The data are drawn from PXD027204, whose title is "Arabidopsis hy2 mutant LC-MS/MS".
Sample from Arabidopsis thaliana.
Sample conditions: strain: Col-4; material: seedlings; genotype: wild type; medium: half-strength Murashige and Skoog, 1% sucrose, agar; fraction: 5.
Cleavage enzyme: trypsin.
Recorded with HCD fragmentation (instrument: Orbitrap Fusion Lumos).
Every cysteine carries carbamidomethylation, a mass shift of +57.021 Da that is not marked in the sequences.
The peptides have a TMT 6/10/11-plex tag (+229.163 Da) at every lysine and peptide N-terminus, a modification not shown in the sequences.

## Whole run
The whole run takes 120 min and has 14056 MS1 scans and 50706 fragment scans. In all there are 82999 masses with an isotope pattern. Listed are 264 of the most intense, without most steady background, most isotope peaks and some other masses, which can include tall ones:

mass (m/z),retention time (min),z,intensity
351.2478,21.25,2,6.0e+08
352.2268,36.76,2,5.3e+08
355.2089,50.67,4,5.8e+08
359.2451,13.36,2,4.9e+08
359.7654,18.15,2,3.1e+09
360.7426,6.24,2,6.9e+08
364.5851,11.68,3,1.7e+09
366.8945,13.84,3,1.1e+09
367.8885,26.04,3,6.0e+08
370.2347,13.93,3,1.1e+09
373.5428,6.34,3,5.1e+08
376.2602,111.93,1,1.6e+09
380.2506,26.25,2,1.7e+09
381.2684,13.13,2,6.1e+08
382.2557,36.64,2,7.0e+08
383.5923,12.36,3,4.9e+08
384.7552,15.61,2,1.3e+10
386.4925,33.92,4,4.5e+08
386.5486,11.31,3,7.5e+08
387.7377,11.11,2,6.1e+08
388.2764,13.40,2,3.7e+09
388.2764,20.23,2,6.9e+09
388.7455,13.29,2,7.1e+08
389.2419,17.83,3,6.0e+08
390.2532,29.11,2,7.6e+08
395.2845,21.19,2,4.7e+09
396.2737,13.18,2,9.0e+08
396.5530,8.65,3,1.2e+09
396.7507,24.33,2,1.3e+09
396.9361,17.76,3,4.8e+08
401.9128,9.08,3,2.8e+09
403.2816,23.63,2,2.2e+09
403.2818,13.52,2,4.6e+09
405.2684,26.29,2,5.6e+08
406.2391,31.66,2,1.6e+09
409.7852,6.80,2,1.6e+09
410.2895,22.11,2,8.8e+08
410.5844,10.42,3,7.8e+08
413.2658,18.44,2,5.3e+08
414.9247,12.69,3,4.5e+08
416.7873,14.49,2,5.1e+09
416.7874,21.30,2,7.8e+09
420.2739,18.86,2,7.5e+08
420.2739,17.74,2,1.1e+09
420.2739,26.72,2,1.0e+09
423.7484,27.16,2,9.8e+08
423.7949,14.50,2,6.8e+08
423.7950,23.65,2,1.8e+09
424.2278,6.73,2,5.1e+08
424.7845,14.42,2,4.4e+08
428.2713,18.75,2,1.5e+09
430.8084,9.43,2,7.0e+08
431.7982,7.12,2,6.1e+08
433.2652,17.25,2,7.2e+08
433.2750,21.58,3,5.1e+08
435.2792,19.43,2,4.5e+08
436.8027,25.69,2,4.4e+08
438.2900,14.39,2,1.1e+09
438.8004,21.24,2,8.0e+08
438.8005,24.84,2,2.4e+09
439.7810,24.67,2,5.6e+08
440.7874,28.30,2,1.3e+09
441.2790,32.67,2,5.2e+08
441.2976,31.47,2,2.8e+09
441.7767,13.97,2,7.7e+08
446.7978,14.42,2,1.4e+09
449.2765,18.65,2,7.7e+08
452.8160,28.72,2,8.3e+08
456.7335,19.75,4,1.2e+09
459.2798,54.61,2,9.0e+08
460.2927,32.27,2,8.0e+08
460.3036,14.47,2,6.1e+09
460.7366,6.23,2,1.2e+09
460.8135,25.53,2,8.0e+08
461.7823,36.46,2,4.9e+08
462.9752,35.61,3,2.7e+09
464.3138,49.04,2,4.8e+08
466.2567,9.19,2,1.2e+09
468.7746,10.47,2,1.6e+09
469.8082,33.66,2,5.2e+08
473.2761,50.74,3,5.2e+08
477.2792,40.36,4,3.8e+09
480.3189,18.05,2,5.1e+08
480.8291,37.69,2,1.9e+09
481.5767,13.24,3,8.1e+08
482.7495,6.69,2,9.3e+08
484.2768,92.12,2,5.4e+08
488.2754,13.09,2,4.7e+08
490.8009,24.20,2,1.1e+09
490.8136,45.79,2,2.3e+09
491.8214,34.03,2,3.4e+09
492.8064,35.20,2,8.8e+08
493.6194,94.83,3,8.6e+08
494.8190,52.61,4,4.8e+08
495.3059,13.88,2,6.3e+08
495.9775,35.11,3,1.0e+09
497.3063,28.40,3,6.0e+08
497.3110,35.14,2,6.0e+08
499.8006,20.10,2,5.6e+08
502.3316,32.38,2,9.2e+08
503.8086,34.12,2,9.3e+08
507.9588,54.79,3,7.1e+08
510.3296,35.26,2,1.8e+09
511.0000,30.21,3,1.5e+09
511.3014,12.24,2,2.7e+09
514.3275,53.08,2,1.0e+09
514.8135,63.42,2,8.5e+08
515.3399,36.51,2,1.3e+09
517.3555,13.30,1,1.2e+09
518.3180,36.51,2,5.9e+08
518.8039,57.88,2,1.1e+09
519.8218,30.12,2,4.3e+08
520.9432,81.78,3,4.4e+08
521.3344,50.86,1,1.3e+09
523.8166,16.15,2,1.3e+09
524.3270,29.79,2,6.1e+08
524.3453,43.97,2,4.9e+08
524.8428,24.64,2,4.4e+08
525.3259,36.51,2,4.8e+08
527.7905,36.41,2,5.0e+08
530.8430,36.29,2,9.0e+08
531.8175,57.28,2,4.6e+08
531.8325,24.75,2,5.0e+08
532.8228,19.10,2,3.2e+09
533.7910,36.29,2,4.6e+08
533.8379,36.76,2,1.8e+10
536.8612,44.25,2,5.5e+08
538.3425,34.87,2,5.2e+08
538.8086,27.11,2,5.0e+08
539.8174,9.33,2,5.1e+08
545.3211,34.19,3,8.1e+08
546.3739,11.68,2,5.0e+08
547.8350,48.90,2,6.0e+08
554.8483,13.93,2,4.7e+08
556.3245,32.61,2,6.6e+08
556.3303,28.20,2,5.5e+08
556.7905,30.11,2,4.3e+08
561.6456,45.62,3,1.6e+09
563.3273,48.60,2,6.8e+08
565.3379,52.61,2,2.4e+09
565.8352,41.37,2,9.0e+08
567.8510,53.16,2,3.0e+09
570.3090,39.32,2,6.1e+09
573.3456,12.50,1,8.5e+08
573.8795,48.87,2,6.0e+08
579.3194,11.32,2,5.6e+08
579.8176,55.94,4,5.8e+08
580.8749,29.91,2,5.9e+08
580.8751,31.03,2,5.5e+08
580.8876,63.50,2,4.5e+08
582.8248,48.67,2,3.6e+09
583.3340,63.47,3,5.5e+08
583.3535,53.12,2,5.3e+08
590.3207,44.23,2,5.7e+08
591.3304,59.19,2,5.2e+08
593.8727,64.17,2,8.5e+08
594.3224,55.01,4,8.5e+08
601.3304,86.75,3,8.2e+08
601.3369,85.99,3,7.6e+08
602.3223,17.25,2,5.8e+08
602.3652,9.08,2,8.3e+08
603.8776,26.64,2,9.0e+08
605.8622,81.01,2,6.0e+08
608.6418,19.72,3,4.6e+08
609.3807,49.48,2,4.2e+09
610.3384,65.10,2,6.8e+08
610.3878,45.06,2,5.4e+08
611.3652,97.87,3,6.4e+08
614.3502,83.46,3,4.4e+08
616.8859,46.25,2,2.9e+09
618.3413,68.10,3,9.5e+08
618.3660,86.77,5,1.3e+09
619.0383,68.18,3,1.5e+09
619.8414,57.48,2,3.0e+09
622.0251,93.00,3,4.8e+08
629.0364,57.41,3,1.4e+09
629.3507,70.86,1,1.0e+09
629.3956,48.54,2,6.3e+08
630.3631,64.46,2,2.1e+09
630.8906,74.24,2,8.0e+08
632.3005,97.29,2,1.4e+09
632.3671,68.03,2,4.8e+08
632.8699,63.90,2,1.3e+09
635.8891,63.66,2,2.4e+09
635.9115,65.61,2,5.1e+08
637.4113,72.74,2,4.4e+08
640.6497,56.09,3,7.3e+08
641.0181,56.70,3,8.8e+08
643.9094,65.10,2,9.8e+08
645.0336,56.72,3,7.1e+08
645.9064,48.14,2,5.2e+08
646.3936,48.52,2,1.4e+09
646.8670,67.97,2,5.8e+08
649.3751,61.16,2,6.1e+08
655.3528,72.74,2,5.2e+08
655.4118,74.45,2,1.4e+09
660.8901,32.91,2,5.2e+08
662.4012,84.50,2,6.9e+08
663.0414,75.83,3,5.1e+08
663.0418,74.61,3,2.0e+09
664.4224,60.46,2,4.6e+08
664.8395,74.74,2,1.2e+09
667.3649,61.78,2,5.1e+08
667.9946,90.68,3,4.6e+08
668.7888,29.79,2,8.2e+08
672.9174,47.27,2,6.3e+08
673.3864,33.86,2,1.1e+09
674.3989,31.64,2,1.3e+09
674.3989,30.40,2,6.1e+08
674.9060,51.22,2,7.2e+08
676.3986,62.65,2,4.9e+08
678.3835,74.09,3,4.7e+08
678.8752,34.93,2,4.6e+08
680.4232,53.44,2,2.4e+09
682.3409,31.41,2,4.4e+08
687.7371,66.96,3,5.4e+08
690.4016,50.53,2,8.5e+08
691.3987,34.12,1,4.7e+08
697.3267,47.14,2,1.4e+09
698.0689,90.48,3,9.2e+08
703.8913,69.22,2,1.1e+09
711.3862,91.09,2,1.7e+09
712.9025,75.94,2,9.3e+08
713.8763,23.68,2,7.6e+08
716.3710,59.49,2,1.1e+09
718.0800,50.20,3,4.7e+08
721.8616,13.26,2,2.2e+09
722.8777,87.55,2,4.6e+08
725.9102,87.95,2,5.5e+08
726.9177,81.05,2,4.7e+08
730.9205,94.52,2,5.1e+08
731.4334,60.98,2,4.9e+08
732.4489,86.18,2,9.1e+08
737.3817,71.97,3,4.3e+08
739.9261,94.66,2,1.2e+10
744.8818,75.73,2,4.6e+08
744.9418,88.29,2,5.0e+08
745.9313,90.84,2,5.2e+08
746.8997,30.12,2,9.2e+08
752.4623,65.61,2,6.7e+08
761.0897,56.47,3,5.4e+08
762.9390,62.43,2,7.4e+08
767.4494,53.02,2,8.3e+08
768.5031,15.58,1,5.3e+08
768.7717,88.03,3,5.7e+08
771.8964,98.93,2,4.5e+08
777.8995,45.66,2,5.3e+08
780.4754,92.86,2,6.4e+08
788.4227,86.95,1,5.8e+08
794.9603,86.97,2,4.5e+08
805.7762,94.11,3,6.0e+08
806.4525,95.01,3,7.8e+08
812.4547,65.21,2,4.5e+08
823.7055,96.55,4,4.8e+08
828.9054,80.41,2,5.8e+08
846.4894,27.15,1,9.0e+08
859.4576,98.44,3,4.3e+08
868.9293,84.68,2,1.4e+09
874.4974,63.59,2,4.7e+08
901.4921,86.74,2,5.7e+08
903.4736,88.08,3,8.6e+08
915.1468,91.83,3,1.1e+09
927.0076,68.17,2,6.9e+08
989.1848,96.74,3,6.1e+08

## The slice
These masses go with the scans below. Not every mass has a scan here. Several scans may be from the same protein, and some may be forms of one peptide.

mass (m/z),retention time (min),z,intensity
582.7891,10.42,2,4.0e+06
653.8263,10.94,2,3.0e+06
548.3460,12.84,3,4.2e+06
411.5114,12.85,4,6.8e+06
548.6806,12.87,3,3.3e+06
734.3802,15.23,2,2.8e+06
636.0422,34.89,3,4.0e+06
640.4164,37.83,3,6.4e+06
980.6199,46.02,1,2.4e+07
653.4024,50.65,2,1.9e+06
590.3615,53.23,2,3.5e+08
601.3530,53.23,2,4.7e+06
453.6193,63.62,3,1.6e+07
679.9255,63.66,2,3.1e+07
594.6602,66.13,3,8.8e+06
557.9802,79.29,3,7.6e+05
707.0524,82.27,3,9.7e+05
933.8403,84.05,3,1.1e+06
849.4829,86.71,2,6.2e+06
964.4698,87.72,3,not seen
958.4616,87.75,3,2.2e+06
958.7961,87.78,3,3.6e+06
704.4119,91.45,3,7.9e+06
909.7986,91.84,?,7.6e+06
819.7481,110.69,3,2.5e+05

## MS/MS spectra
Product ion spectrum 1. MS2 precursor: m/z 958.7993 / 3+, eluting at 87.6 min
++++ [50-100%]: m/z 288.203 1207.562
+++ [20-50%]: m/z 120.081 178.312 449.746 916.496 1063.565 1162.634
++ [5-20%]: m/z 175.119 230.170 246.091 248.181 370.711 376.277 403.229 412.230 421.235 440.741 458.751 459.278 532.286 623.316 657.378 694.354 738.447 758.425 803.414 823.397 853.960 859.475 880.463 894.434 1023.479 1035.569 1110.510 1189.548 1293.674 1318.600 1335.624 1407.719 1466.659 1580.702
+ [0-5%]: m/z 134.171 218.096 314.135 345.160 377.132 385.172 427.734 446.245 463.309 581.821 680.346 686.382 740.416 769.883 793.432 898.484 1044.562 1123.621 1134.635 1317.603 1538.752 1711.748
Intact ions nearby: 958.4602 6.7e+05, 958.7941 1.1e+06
Assignment: AGTPTTTGFVMNMQPSEAEAGYDLR isolated at M+1
ID confidence: 0.99
From: At1g44820 (At1g44820, Q9LPE9)
Ions assigned: 175.119 -> y1, 288.203 -> y2, 403.229 -> y3, 623.316 -> y5, 694.354 -> y6, 823.397 -> y7, 894.434 -> y8, 1023.479 -> y9, 1110.510 -> y10, 1207.562 -> y11, 1335.624 -> y12, 1466.659 -> y13, 1580.702 -> y14, 1711.748 -> y15, 459.278 -> b3, 657.378 -> b5, 758.425 -> b6, 859.475 -> b7, 916.496 -> b8, 1063.565 -> b9, 1162.634 -> b10, 1293.674 -> b11, 1407.719 -> b12, 1538.752 -> b13, 1189.548 -> y11-H2O, 1317.603 -> y12-H2O, 1318.600 -> y12-NH3, 740.416 -> b6-H2O, 898.484 -> b8-H2O, 1035.569 -> a9, 1134.635 -> a10, 218.096 -> int(MN-CO), 246.091 -> int(MN), 314.135 -> int(PSE), 345.160 -> int(VMN), 377.132 -> int(MNM), 385.172 -> int(PSEA), 120.081 -> Imm-F, 230.170 -> intact tag

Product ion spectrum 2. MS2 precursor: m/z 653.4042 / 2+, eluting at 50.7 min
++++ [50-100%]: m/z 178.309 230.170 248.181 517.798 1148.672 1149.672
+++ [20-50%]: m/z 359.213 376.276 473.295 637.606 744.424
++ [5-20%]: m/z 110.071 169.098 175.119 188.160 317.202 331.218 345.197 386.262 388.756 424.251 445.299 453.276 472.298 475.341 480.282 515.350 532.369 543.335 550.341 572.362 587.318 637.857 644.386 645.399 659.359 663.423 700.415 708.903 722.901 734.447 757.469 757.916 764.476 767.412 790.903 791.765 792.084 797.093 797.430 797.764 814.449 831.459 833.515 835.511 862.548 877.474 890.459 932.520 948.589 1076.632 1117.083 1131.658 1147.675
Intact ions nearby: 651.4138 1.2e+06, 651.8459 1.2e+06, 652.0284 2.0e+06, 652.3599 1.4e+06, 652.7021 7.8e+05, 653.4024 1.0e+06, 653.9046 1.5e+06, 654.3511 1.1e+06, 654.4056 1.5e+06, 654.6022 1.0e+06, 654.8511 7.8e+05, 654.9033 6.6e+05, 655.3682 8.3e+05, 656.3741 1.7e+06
Assignment: SGVVQMVK
ID confidence: 0.99
From: Structural maintenance of chromosomes protein 4 (SMC4, Q9FJL0)
Ions assigned: 376.276 -> y1, 475.341 -> y2, 734.447 -> y4, 833.515 -> y5, 317.202 -> b1, 473.295 -> b3, 572.362 -> b4, 700.415 -> b5, 831.459 -> b6, 359.213 -> y4-NH3²⁺, 445.299 -> a3, 230.170 -> intact tag

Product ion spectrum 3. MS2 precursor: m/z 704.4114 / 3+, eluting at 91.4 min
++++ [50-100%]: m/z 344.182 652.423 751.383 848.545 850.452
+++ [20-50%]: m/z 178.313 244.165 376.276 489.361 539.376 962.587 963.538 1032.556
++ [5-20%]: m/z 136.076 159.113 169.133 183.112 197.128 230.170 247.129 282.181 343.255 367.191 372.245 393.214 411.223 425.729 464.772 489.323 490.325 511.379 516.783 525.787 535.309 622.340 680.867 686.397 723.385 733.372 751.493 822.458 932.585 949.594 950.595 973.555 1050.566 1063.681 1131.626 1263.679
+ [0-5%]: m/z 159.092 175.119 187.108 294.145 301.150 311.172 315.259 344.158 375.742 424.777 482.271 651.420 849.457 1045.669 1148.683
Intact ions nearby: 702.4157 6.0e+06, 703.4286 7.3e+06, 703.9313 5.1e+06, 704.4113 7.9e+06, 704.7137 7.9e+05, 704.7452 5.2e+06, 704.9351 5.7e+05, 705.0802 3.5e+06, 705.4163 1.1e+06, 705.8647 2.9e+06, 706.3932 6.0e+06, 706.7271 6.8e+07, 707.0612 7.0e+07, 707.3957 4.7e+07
Assignment: AAYSEVISVNPVYLK
ID confidence: 0.99
From: At1g44820 (At1g44820, Q9LPE9)
Ions assigned: 376.276 -> y1, 489.361 -> y2, 652.423 -> y3, 751.493 -> y4, 848.545 -> y5, 424.777 -> y5²⁺, 962.587 -> y6, 1148.683 -> y8, 372.245 -> b2, 535.309 -> b3, 622.340 -> b4, 751.383 -> b5, 850.452 -> b6, 963.538 -> b7, 1050.566 -> b8, 1263.679 -> b10, 733.372 -> b5-H2O, 1032.556 -> b8-H2O, 1131.626 -> b9-H2O, 723.385 -> a5, 822.458 -> a6, 159.113 -> int(SV-CO), 169.133 -> int(PV-CO), 187.108 -> int(SV), 197.128 -> int(PV), 301.150 -> int(SVN), 311.172 -> int(VNP), 136.076 -> Imm-Y, 230.170 -> intact tag

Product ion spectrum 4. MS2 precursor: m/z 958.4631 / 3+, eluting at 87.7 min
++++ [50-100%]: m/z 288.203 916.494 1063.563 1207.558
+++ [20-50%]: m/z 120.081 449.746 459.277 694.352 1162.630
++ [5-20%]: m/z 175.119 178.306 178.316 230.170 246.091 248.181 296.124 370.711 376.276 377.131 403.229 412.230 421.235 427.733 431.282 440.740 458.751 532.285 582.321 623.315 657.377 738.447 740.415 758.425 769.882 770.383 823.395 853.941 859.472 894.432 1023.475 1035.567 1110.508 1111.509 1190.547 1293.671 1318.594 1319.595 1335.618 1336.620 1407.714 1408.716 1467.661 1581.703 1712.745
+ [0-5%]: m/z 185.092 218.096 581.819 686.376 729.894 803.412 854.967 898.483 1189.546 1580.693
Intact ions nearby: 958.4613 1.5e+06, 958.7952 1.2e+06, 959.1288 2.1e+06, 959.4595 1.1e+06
Assignment: AGTPTTTGFVMNMQPSEAEAGYDLR
ID confidence: 0.99
From: At1g44820 (At1g44820, Q9LPE9)
Ions assigned: 175.119 -> y1, 288.203 -> y2, 403.229 -> y3, 623.315 -> y5, 694.352 -> y6, 823.395 -> y7, 894.432 -> y8, 1023.475 -> y9, 1110.508 -> y10, 1207.558 -> y11, 1335.618 -> y12, 1580.693 -> y14, 459.277 -> b3, 657.377 -> b5, 758.425 -> b6, 859.472 -> b7, 916.494 -> b8, 1063.563 -> b9, 1162.630 -> b10, 1293.671 -> b11, 1407.714 -> b12, 1189.546 -> y11-H2O, 1318.594 -> y12-NH3, 740.415 -> b6-H2O, 898.483 -> b8-H2O, 431.282 -> a3, 1035.567 -> a9, 185.092 -> int(PS), 218.096 -> int(MN-CO), 246.091 -> int(MN), 377.131 -> int(MNM), 120.081 -> Imm-F, 230.170 -> intact tag, 1111.509 -> y10+i, 1319.595 -> y12-NH3+i, 1336.620 -> y12+i, 1408.716 -> b12+i, 1581.703 -> y14+i

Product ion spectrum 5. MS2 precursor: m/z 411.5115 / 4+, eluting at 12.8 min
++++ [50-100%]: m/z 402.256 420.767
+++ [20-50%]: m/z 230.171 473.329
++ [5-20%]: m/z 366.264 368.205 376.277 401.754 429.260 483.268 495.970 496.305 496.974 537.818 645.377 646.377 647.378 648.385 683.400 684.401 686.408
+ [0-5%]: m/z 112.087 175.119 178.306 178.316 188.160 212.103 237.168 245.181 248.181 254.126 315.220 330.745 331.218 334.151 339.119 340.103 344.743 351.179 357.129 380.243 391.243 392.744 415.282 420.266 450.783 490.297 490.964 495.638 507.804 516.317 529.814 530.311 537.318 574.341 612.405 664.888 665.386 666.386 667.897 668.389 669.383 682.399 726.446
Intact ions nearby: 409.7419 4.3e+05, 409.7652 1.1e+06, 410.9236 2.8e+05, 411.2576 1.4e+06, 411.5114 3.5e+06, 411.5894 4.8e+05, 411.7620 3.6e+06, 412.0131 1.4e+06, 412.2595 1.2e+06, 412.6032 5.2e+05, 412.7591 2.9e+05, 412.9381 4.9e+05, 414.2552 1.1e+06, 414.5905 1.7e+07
Assignment: TKDPNRPK
ID confidence: 0.99
From: High mobility group B protein 5 (HMGB5, O49597)
Ions assigned: 376.277 -> y1, 473.329 -> y2, 237.168 -> y2²⁺, 315.220 -> y3²⁺, 420.767 -> y5²⁺, 331.218 -> b1, 344.743 -> b2²⁺, 402.256 -> b3²⁺, 450.783 -> b4²⁺, 507.804 -> b5²⁺, 612.405 -> y3-NH3, 726.446 -> y4-NH3, 212.103 -> int(PN), 368.205 -> int(PNR), 112.087 -> Imm-R-NH3, 230.171 -> intact tag

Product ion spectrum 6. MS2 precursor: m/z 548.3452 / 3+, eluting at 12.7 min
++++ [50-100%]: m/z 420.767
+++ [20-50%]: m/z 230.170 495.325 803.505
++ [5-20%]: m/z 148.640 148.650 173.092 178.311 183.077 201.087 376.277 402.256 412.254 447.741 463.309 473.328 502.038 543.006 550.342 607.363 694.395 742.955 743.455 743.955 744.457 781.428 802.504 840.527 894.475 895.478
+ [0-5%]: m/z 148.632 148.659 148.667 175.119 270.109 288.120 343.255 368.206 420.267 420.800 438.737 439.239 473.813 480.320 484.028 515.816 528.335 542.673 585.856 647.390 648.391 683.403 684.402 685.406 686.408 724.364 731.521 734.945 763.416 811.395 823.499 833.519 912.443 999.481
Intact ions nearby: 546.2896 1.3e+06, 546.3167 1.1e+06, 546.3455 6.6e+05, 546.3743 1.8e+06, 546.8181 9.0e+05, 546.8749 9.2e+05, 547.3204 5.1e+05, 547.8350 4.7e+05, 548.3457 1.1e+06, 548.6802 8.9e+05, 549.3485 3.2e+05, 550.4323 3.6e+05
The same neutral mass as scan 5, in a different charge state and at about the same time. Shared peaks include scan 5's b3²⁺, y1, y2 and y5²⁺.
Assignment: TKDPNRPK
ID confidence: 0.70
From: High mobility group B protein 5 (HMGB5, O49597), if the peptide is right
Ions assigned: 376.277 -> y1, 473.328 -> y2, 840.527 -> y5, 420.767 -> y5²⁺, 803.505 -> b3, 402.256 -> b3²⁺, 585.856 -> b6²⁺, 823.499 -> y5-NH3, 412.254 -> y5-NH3²⁺, 648.391 -> y7-NH3²⁺, 542.673 -> precursor-NH3³⁺, 368.206 -> int(PNR), 230.170 -> intact tag

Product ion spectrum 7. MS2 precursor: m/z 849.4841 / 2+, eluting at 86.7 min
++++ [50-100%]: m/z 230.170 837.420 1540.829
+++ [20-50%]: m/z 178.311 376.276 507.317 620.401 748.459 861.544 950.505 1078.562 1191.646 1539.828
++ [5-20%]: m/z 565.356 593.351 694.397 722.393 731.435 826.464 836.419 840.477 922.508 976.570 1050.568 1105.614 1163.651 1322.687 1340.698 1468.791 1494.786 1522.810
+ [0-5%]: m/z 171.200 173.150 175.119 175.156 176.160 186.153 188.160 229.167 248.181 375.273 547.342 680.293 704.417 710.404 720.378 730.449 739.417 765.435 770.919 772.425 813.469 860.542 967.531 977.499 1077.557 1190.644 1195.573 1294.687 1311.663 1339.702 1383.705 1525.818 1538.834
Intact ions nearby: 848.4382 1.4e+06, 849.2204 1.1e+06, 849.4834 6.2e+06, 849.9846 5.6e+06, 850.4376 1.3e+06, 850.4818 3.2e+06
Assignment: ISYEDIQMLK
ID confidence: 0.35
Runners-up: ISYEIDQLMK (0.15); ISYEIDQMLK (0.10)
The peaks leave doubt about the order of one residue pair.
Ions assigned, taking the likeliest candidate: 376.276 -> y1, 620.401 -> y3, 748.459 -> y4, 861.544 -> y5, 976.570 -> y6, 1105.614 -> y7, 593.351 -> b3, 722.393 -> b4, 837.420 -> b5, 950.505 -> b6, 1078.562 -> b7, 1322.687 -> b9, 730.449 -> y4-H2O, 731.435 -> y4-NH3, 565.356 -> a3, 694.397 -> a4, 922.508 -> a6, 1050.568 -> a7, 1294.687 -> a9, 840.477 -> precursor-H2O²⁺, 230.170 -> intact tag

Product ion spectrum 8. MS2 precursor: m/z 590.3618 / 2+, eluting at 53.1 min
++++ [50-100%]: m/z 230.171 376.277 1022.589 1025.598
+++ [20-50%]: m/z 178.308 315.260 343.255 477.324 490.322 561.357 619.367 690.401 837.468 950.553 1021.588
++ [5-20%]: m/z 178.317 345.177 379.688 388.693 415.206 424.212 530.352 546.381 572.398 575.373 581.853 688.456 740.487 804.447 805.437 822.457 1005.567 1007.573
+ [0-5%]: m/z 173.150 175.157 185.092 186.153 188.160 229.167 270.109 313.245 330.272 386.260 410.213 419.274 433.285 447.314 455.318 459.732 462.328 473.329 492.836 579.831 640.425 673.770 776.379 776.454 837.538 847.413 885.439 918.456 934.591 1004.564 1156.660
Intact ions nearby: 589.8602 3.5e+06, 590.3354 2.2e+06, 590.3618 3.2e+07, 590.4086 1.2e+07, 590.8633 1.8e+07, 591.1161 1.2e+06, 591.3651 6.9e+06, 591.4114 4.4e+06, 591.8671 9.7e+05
Assignment: LFADGAK
ID confidence: 0.45
From: High-affinity nitrate transporter 2.2 (NRT2.2, Q9LMZ9), if the peptide is right
Ions assigned: 376.277 -> y1, 447.314 -> y2, 619.367 -> y4, 690.401 -> y5, 837.468 -> y6, 343.255 -> b1, 490.322 -> b2, 561.357 -> b3, 804.447 -> b6, 315.260 -> a1, 462.328 -> a2, 776.454 -> a6, 581.853 -> precursor-NH3²⁺, 230.171 -> intact tag

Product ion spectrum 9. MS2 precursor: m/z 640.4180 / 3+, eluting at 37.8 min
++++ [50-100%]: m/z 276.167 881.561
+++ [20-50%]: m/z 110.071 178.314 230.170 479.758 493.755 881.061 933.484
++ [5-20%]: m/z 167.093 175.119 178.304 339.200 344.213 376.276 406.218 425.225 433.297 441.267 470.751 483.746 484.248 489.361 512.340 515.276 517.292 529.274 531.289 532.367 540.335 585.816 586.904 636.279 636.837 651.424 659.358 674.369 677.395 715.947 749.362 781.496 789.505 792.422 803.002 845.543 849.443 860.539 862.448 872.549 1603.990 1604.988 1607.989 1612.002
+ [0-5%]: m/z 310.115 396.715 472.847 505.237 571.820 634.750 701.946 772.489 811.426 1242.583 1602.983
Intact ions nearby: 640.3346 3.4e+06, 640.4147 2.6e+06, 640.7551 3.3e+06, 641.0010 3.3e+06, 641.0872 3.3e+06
Assignment: KKVEEELK
ID confidence: 0.90
From: AT4g32260/F10M6_100 (PDE334, Q42139)
Ions assigned: 376.276 -> y1, 489.361 -> y2, 472.847 -> b2²⁺, 586.904 -> b4²⁺, 651.424 -> b5²⁺, 715.947 -> b6²⁺, 772.489 -> b7²⁺, 230.170 -> intact tag

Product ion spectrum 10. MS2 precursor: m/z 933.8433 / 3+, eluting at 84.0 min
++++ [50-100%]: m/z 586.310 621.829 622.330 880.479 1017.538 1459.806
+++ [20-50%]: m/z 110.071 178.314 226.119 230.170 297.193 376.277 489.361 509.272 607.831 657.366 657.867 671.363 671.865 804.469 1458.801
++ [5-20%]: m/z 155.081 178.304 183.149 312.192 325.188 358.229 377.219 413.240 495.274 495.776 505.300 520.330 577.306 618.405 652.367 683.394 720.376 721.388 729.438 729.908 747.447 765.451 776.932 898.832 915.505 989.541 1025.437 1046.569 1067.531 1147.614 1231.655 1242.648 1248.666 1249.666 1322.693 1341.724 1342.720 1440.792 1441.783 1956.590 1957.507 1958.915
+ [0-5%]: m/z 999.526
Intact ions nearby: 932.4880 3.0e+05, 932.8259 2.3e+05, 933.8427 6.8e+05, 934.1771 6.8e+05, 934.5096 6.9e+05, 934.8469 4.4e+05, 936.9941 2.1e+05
Assignment: QFFIDHPGAVPITTNQGEELK
ID confidence: 0.99
From: Rac-like GTP-binding protein ARAC5 (ARAC5, Q38937) (or a close relative)
Ions assigned: 376.277 -> y1, 489.361 -> y2, 618.405 -> y3, 747.447 -> y4, 804.469 -> y5, 1046.569 -> y7, 1147.614 -> y8, 1248.666 -> y9, 1458.801 -> y11, 729.908 -> y11²⁺, 358.229 -> b1, 505.300 -> b2, 652.367 -> b3, 765.451 -> b4, 880.479 -> b5, 1017.538 -> b6, 509.272 -> b6²⁺, 586.310 -> b8²⁺, 1242.648 -> b9, 621.829 -> b9²⁺, 1341.724 -> b10, 671.363 -> b10²⁺, 729.438 -> y4-H2O, 915.505 -> y6-NH3, 1440.792 -> y11-H2O, 1441.783 -> y11-NH3, 721.388 -> y11-NH3²⁺, 999.526 -> b6-H2O, 577.306 -> b8-H2O²⁺, 989.541 -> a6, 155.081 -> int(PG), 226.119 -> int(PGA), 312.192 -> int(PIT), 325.188 -> int(PGAV), 413.240 -> int(PITT), 110.071 -> Imm-H, 230.170 -> intact tag, 622.330 -> b9²⁺+i, 671.865 -> b10²⁺+i, 1249.666 -> y9+i, 1342.720 -> b10+i, 1459.806 -> y11+i

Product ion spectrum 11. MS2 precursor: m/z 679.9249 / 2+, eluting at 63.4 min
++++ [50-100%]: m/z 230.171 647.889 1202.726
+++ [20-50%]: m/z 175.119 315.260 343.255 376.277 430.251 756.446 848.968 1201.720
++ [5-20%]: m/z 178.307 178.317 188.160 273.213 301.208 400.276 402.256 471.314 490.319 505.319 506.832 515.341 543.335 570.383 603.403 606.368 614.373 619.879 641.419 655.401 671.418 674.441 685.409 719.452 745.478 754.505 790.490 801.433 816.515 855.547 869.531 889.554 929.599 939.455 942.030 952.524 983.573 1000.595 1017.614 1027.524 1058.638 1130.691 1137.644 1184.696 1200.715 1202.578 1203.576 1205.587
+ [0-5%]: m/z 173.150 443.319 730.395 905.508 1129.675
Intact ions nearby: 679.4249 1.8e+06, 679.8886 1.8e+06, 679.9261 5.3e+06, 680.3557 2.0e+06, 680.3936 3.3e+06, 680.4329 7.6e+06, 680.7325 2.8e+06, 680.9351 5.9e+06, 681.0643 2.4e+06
Assignment: AEIAAALNK
ID confidence: 0.99
From: AT4g32260/F10M6_100 (PDE334, Q42139)
Ions assigned: 376.277 -> y1, 490.319 -> y2, 603.403 -> y3, 674.441 -> y4, 745.478 -> y5, 816.515 -> y6, 929.599 -> y7, 1058.638 -> y8, 301.208 -> b1, 430.251 -> b2, 543.335 -> b3, 614.373 -> b4, 685.409 -> b5, 756.446 -> b6, 869.531 -> b7, 983.573 -> b8, 273.213 -> a1, 402.256 -> a2, 515.341 -> a3, 671.418 -> precursor-NH3²⁺, 230.171 -> intact tag
Apparently also in the isolation window: IQVALTEK, 2+, precursor 680.43. Ions: 471.314 -> b2, 505.319 -> y2, 570.383 -> b3, 606.368 -> y3, 641.419 -> b4, 719.452 -> y4, 754.505 -> b5, 790.490 -> y5, 855.547 -> b6, 889.554 -> y6, 1017.614 -> y7

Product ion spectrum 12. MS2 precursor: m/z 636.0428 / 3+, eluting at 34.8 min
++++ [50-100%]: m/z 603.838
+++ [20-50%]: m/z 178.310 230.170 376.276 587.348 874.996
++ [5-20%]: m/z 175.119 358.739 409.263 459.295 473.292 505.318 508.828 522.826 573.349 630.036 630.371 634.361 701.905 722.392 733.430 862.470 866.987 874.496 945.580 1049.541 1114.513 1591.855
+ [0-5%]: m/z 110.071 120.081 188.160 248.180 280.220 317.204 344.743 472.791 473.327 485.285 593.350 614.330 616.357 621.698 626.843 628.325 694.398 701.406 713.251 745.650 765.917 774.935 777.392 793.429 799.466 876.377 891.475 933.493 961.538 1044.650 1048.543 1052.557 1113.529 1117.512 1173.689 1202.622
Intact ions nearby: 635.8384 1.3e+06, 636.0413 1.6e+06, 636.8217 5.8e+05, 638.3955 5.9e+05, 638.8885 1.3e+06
Assignment: KETQVEVEEK
ID confidence: 0.99
From: AT4g32260/F10M6_100 (PDE334, Q42139)
Ions assigned: 376.276 -> y1, 505.318 -> y2, 634.361 -> y3, 733.430 -> y4, 862.470 -> y5, 961.538 -> y6, 358.739 -> b2²⁺, 409.263 -> b3²⁺, 945.580 -> b4, 473.292 -> b4²⁺, 1044.650 -> b5, 522.826 -> b5²⁺, 1173.689 -> b6, 587.348 -> b6²⁺, 701.406 -> b8²⁺, 630.036 -> precursor-H2O³⁺, 630.371 -> precursor-NH3³⁺, 230.170 -> intact tag, 701.905 -> b8²⁺+i

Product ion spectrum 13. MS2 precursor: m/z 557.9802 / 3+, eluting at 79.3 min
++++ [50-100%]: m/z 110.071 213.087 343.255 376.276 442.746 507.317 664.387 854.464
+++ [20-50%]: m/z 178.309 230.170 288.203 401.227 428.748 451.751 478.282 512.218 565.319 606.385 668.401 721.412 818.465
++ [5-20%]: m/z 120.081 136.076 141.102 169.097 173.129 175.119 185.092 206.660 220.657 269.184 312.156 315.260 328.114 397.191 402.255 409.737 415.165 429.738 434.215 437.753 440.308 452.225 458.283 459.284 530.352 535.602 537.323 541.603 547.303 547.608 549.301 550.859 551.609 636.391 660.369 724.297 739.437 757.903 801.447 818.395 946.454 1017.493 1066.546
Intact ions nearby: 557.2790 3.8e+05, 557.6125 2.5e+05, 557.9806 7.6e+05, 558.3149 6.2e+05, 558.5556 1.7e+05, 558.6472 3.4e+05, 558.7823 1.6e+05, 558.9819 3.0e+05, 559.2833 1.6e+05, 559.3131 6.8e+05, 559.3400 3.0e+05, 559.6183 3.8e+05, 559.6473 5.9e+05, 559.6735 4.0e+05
Assignment: LPPMADPDVMK
ID confidence: 0.99
From: At1g44820 (At1g44820, Q9LPE9)
Ions assigned: 376.276 -> y1, 507.317 -> y2, 606.385 -> y3, 721.412 -> y4, 818.465 -> y5, 409.737 -> y5²⁺, 343.255 -> b1, 440.308 -> b2, 668.401 -> b4, 739.437 -> b5, 854.464 -> b6, 1066.546 -> b8, 401.227 -> y5-NH3²⁺, 315.260 -> a1, 312.156 -> int(PDV), 328.114 -> int(DPD), 397.191 -> int(PPMA), 415.165 -> int(PMAD), 512.218 -> int(PPMAD), 230.170 -> intact tag

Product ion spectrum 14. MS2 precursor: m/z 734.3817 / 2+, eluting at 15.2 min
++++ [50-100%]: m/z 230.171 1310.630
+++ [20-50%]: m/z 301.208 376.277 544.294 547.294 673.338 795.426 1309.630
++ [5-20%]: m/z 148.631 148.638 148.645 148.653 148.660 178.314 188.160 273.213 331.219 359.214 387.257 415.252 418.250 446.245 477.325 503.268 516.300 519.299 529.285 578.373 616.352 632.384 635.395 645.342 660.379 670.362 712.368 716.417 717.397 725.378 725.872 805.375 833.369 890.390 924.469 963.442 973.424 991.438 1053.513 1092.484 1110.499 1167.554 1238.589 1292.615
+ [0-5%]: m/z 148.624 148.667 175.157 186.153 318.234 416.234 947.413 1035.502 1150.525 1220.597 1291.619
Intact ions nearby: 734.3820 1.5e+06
Assignment: ANEECGTTK
ID confidence: 0.99
From: hypothetical protein (AT9943_LOCUS18608, A0A7G2FD53)
Ions assigned: 376.277 -> y1, 477.325 -> y2, 578.373 -> y3, 635.395 -> y4, 795.426 -> y5, 924.469 -> y6, 1053.513 -> y7, 1167.554 -> y8, 301.208 -> b1, 415.252 -> b2, 544.294 -> b3, 673.338 -> b4, 833.369 -> b5, 890.390 -> b6, 991.438 -> b7, 1092.484 -> b8, 1035.502 -> y7-H2O, 1150.525 -> y8-NH3, 973.424 -> b7-H2O, 273.213 -> a1, 387.257 -> a2, 516.300 -> a3, 645.342 -> a4, 805.375 -> a5, 963.442 -> a7, 725.378 -> precursor-H2O²⁺, 725.872 -> precursor-NH3²⁺, 230.171 -> intact tag

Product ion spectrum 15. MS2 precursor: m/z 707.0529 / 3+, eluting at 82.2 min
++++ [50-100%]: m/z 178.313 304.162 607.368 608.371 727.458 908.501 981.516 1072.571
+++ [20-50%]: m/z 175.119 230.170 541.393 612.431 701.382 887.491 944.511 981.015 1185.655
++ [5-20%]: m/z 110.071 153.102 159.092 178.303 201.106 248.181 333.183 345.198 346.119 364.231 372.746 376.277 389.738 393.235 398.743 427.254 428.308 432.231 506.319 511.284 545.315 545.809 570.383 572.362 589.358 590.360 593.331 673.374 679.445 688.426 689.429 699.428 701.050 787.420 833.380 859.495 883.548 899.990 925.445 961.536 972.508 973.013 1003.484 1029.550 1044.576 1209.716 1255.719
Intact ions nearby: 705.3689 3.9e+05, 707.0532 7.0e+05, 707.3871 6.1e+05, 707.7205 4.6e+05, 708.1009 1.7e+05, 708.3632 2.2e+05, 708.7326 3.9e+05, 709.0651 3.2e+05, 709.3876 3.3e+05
Assignment: DSLQNLENSLKDER
ID confidence: 0.99
From: Structural maintenance of chromosomes protein 4 (SMC4, Q9FJL0)
Ions assigned: 175.119 -> y1, 304.162 -> y2, 545.809 -> y7²⁺, 345.198 -> b1, 432.231 -> b2, 545.315 -> b3, 673.374 -> b4, 787.420 -> b5, 1029.550 -> b7, 908.501 -> b12²⁺, 973.013 -> b13²⁺, 899.990 -> b12-NH3²⁺, 701.050 -> precursor-H2O³⁺, 701.382 -> precursor-NH3³⁺, 230.170 -> intact tag

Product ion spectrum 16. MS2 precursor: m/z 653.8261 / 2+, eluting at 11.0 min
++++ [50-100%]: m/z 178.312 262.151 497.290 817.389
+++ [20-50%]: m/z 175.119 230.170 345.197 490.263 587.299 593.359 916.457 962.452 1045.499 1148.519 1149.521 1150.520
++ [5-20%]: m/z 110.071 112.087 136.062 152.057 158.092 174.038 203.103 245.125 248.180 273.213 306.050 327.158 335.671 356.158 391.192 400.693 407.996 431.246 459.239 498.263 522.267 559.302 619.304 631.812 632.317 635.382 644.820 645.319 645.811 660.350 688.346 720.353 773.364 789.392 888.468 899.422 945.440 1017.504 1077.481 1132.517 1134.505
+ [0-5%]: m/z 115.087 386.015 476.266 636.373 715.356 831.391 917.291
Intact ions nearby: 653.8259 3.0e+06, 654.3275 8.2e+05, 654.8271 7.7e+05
Assignment: DNQTEVESR
ID confidence: 0.99
From: High mobility group B protein 5 (HMGB5, O49597)
Ions assigned: 175.119 -> y1, 262.151 -> y2, 391.192 -> y3, 490.263 -> y4, 619.304 -> y5, 720.353 -> y6, 962.452 -> y8, 345.197 -> b1, 459.239 -> b2, 587.299 -> b3, 688.346 -> b4, 817.389 -> b5, 916.457 -> b6, 1045.499 -> b7, 158.092 -> y1-NH3, 245.125 -> y2-NH3, 831.391 -> y7-NH3, 899.422 -> b6-NH3, 431.246 -> a2, 559.302 -> a3, 660.350 -> a4, 789.392 -> a5, 888.468 -> a6, 1017.504 -> a7, 644.820 -> precursor-H2O²⁺, 112.087 -> Imm-R-NH3, 230.170 -> intact tag, 645.319 -> precursor-H2O²⁺+i

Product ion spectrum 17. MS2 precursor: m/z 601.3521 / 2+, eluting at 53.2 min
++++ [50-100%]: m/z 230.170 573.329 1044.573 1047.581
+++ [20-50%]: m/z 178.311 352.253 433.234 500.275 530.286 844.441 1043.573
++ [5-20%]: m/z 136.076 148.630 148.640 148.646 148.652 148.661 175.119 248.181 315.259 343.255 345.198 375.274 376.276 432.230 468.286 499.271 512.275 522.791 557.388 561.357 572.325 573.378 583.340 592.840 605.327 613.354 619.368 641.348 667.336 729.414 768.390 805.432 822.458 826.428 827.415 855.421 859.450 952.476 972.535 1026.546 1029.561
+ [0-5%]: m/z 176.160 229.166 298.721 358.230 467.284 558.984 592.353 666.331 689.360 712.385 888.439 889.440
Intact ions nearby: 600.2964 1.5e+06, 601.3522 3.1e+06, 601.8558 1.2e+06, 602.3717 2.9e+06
Assignment: LFADGAK, carrying a sodium ion in place of a proton (+21.982 Da) at an undetermined site
ID confidence: 0.40
From: High-affinity nitrate transporter 2.2 (NRT2.2, Q9LMZ9), if the peptide is right
Ions assigned: 376.276 -> y1, 641.348 -> y4, 712.385 -> y5, 859.450 -> y6, 343.255 -> b1, 561.357 -> b3, 826.428 -> b6, 315.259 -> a1, 592.353 -> precursor-H2O²⁺, 592.840 -> precursor-NH3²⁺, 230.170 -> intact tag

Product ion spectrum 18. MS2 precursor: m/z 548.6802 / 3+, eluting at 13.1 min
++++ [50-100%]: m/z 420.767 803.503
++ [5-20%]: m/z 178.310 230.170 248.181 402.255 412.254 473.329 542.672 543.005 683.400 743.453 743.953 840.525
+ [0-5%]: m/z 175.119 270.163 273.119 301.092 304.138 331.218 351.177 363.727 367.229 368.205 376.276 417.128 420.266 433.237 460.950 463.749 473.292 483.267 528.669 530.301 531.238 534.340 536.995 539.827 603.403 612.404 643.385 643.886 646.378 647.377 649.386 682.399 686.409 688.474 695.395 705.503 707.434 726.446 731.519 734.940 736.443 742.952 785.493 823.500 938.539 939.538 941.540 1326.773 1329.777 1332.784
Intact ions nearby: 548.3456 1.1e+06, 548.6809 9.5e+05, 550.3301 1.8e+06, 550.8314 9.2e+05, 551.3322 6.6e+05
Assignment: TKDPNRPK isolated at M+1
ID confidence: 0.98
From: High mobility group B protein 5 (HMGB5, O49597)
Ions assigned: 376.276 -> y1, 473.329 -> y2, 840.525 -> y5, 420.767 -> y5²⁺, 331.218 -> b1, 688.474 -> b2, 803.503 -> b3, 402.255 -> b3²⁺, 612.404 -> y3-NH3, 726.446 -> y4-NH3, 363.727 -> y4-NH3²⁺, 823.500 -> y5-NH3, 412.254 -> y5-NH3²⁺, 785.493 -> b3-H2O, 542.672 -> precursor-NH3³⁺, 368.205 -> int(PNR), 473.292 -> int(KD), 230.170 -> intact tag, 543.005 -> precursor-NH3³⁺+i

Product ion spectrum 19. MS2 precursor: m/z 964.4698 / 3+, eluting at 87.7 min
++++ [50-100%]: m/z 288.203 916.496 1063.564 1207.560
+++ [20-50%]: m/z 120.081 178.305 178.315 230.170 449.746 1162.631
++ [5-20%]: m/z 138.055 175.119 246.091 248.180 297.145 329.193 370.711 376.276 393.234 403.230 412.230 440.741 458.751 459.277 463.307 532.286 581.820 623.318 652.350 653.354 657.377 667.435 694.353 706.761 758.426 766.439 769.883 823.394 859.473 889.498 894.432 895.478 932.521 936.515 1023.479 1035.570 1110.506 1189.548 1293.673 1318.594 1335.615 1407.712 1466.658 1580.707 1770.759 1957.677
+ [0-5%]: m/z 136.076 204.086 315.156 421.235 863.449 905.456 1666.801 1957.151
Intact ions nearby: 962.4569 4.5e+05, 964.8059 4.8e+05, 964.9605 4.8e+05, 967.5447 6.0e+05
Assignment: AGTPTTTGFVM(ox)NMQPSEAEAGYDLR isolated at M+2
ID confidence: 0.45
Runners-up: AGTPTTTGFVMNM(ox)QPSEAEAGYDLR isolated at M+2 (0.45)
The doubt is over which residue is modified.
From: At1g44820 (At1g44820, Q9LPE9)
Ions assigned, taking the likeliest candidate: 175.119 -> y1, 288.203 -> y2, 403.230 -> y3, 623.318 -> y5, 694.353 -> y6, 823.394 -> y7, 894.432 -> y8, 1023.479 -> y9, 1110.506 -> y10, 1207.560 -> y11, 1335.615 -> y12, 1466.658 -> y13, 1580.707 -> y14, 459.277 -> b3, 657.377 -> b5, 758.426 -> b6, 859.473 -> b7, 916.496 -> b8, 1063.564 -> b9, 1162.631 -> b10, 1189.548 -> y11-H2O, 1318.594 -> y12-NH3, 1035.570 -> a9, 246.091 -> int(NM), 120.081 -> Imm-F, 136.076 -> Imm-Y, 230.170 -> intact tag

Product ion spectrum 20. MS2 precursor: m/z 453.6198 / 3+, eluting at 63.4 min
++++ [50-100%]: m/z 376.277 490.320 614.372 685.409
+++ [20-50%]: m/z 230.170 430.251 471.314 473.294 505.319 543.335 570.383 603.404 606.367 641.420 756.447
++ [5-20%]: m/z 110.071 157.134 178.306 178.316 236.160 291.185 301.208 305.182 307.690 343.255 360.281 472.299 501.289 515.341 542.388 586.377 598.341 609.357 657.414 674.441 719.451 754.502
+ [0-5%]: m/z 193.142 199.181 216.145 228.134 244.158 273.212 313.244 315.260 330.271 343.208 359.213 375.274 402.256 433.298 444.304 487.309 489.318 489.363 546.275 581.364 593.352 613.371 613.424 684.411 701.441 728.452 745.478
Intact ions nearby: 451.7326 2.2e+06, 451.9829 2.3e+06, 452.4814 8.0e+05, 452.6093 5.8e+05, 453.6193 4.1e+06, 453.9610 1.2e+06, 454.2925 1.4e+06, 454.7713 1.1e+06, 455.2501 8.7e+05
The same neutral mass as scan 11, at another charge and at about the same time. Recurring here: that scan's b4, b5, b6, y1, y2, y3, y4 and y5.
Assignment: AEIAAALNK
ID confidence: 0.99
From: AT4g32260/F10M6_100 (PDE334, Q42139)
Ions assigned: 376.277 -> y1, 490.320 -> y2, 603.404 -> y3, 674.441 -> y4, 745.478 -> y5, 301.208 -> b1, 430.251 -> b2, 543.335 -> b3, 614.372 -> b4, 685.409 -> b5, 756.447 -> b6, 473.294 -> y2-NH3, 586.377 -> y3-NH3, 657.414 -> y4-NH3, 728.452 -> y5-NH3, 273.212 -> a1, 402.256 -> a2, 515.341 -> a3, 228.134 -> int(LN), 230.170 -> intact tag

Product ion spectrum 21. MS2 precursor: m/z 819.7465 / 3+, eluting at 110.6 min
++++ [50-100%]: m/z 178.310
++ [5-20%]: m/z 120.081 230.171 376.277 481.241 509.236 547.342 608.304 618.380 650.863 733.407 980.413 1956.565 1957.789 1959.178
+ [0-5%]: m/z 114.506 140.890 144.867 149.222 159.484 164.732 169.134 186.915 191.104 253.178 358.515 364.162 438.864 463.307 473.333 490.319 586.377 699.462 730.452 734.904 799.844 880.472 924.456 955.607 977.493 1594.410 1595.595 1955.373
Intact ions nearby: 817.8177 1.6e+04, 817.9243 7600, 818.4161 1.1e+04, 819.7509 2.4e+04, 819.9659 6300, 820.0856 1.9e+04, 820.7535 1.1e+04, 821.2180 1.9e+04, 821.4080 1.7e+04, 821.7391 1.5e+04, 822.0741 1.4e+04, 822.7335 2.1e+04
Assignment: unidentified

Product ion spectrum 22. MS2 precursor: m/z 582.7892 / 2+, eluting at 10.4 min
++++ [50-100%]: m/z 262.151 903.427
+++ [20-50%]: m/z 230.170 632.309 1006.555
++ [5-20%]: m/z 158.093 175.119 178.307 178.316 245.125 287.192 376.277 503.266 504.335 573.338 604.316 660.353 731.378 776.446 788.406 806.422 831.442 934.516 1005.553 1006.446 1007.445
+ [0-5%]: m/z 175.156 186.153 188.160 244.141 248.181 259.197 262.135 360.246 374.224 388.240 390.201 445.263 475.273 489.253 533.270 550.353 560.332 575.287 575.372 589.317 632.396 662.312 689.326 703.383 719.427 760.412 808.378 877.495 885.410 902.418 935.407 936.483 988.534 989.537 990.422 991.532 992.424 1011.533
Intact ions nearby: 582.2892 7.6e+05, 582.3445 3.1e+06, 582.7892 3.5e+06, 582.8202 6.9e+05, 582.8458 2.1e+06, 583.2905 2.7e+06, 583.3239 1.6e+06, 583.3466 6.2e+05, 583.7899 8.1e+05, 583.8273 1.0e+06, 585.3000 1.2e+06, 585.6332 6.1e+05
Assignment: GSEEVGDSR
ID confidence: 0.95
From: Phosphatidylinositol 3,4,5-trisphosphate 3-phosphatase and protein-tyrosine-phosphatase PTEN2B (PTEN2B, Q8H106)
Ions assigned: 175.119 -> y1, 262.151 -> y2, 533.270 -> y5, 662.312 -> y6, 287.192 -> b1, 374.224 -> b2, 503.266 -> b3, 632.309 -> b4, 731.378 -> b5, 788.406 -> b6, 903.427 -> b7, 158.093 -> y1-NH3, 244.141 -> y2-H2O, 245.125 -> y2-NH3, 885.410 -> b7-H2O, 259.197 -> a1, 475.273 -> a3, 604.316 -> a4, 703.383 -> a5, 230.170 -> intact tag

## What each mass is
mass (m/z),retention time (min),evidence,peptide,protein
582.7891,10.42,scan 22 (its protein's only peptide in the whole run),GSEEVGDSR,PTEN2B (rests on one peptide)
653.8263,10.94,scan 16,DNQTEVESR,HMGB5
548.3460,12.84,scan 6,TKDPNRPK (uncertain),"HMGB5, if the peptide is right"
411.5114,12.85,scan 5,TKDPNRPK,HMGB5
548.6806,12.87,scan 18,TKDPNRPK isolated at M+1,HMGB5
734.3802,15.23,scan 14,ANEECGTTK,hypothetical protein (A0A7G2FD53)
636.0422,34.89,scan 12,KETQVEVEEK,PDE334
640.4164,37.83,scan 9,KKVEEELK,PDE334
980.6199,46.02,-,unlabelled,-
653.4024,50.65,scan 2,SGVVQMVK,SMC4
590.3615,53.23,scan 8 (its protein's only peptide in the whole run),LFADGAK (only a guess),"NRT2.2, if the peptide is right (rests on one peptide)"
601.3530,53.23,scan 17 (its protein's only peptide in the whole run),LFADGAK with a sodium ion in place of a proton (+21.982 Da); the site is not settled (only a guess),"NRT2.2, if the peptide is right (rests on one peptide)"
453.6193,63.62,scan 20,AEIAAALNK,PDE334
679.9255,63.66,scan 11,AEIAAALNK,PDE334
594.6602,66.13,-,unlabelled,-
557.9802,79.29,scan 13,LPPMADPDVMK,At1g44820 (Q9LPE9)
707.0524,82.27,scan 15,DSLQNLENSLKDER,SMC4
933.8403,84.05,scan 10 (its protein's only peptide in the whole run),QFFIDHPGAVPITTNQGEELK,ARAC5 (or a close relative) (rests on one peptide)
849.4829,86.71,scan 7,ISYEDIQMLK (only a guess),-
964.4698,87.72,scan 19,AGTPTTTGFVM(ox)NMQPSEAEAGYDLR isolated at M+2 (site uncertain),At1g44820 (Q9LPE9)
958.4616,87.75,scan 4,AGTPTTTGFVMNMQPSEAEAGYDLR,At1g44820 (Q9LPE9)
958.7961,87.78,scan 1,AGTPTTTGFVMNMQPSEAEAGYDLR isolated at M+1,At1g44820 (Q9LPE9)
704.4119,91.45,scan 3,AAYSEVISVNPVYLK,At1g44820 (Q9LPE9)
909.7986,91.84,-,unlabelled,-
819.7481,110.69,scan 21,unlabelled,-

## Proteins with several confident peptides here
- Scans 1, 3, 4, 13 and 19: 3 peptides of At1g44820 (At1g44820, Q9LPE9). These scans cover residues 259-309 of its 438 residues.
- Scans 2 and 15: 2 peptides of Structural maintenance of chromosomes protein 4 (SMC4, Q9FJL0). These scans cover residues 224-231 and 281-294 of its 1241 residues.
- Scans 5, 16 and 18: 2 peptides of High mobility group B protein 5 (HMGB5, O49597). These scans cover residues 3-11 and 28-35 of its 125 residues. Scan 6 may belong here too.
- Scans 9, 11, 12 and 20: 3 peptides of AT4g32260/F10M6_100 (PDE334, Q42139). These scans cover residues 151-159, 162-171 and 177-184 of its 219 residues.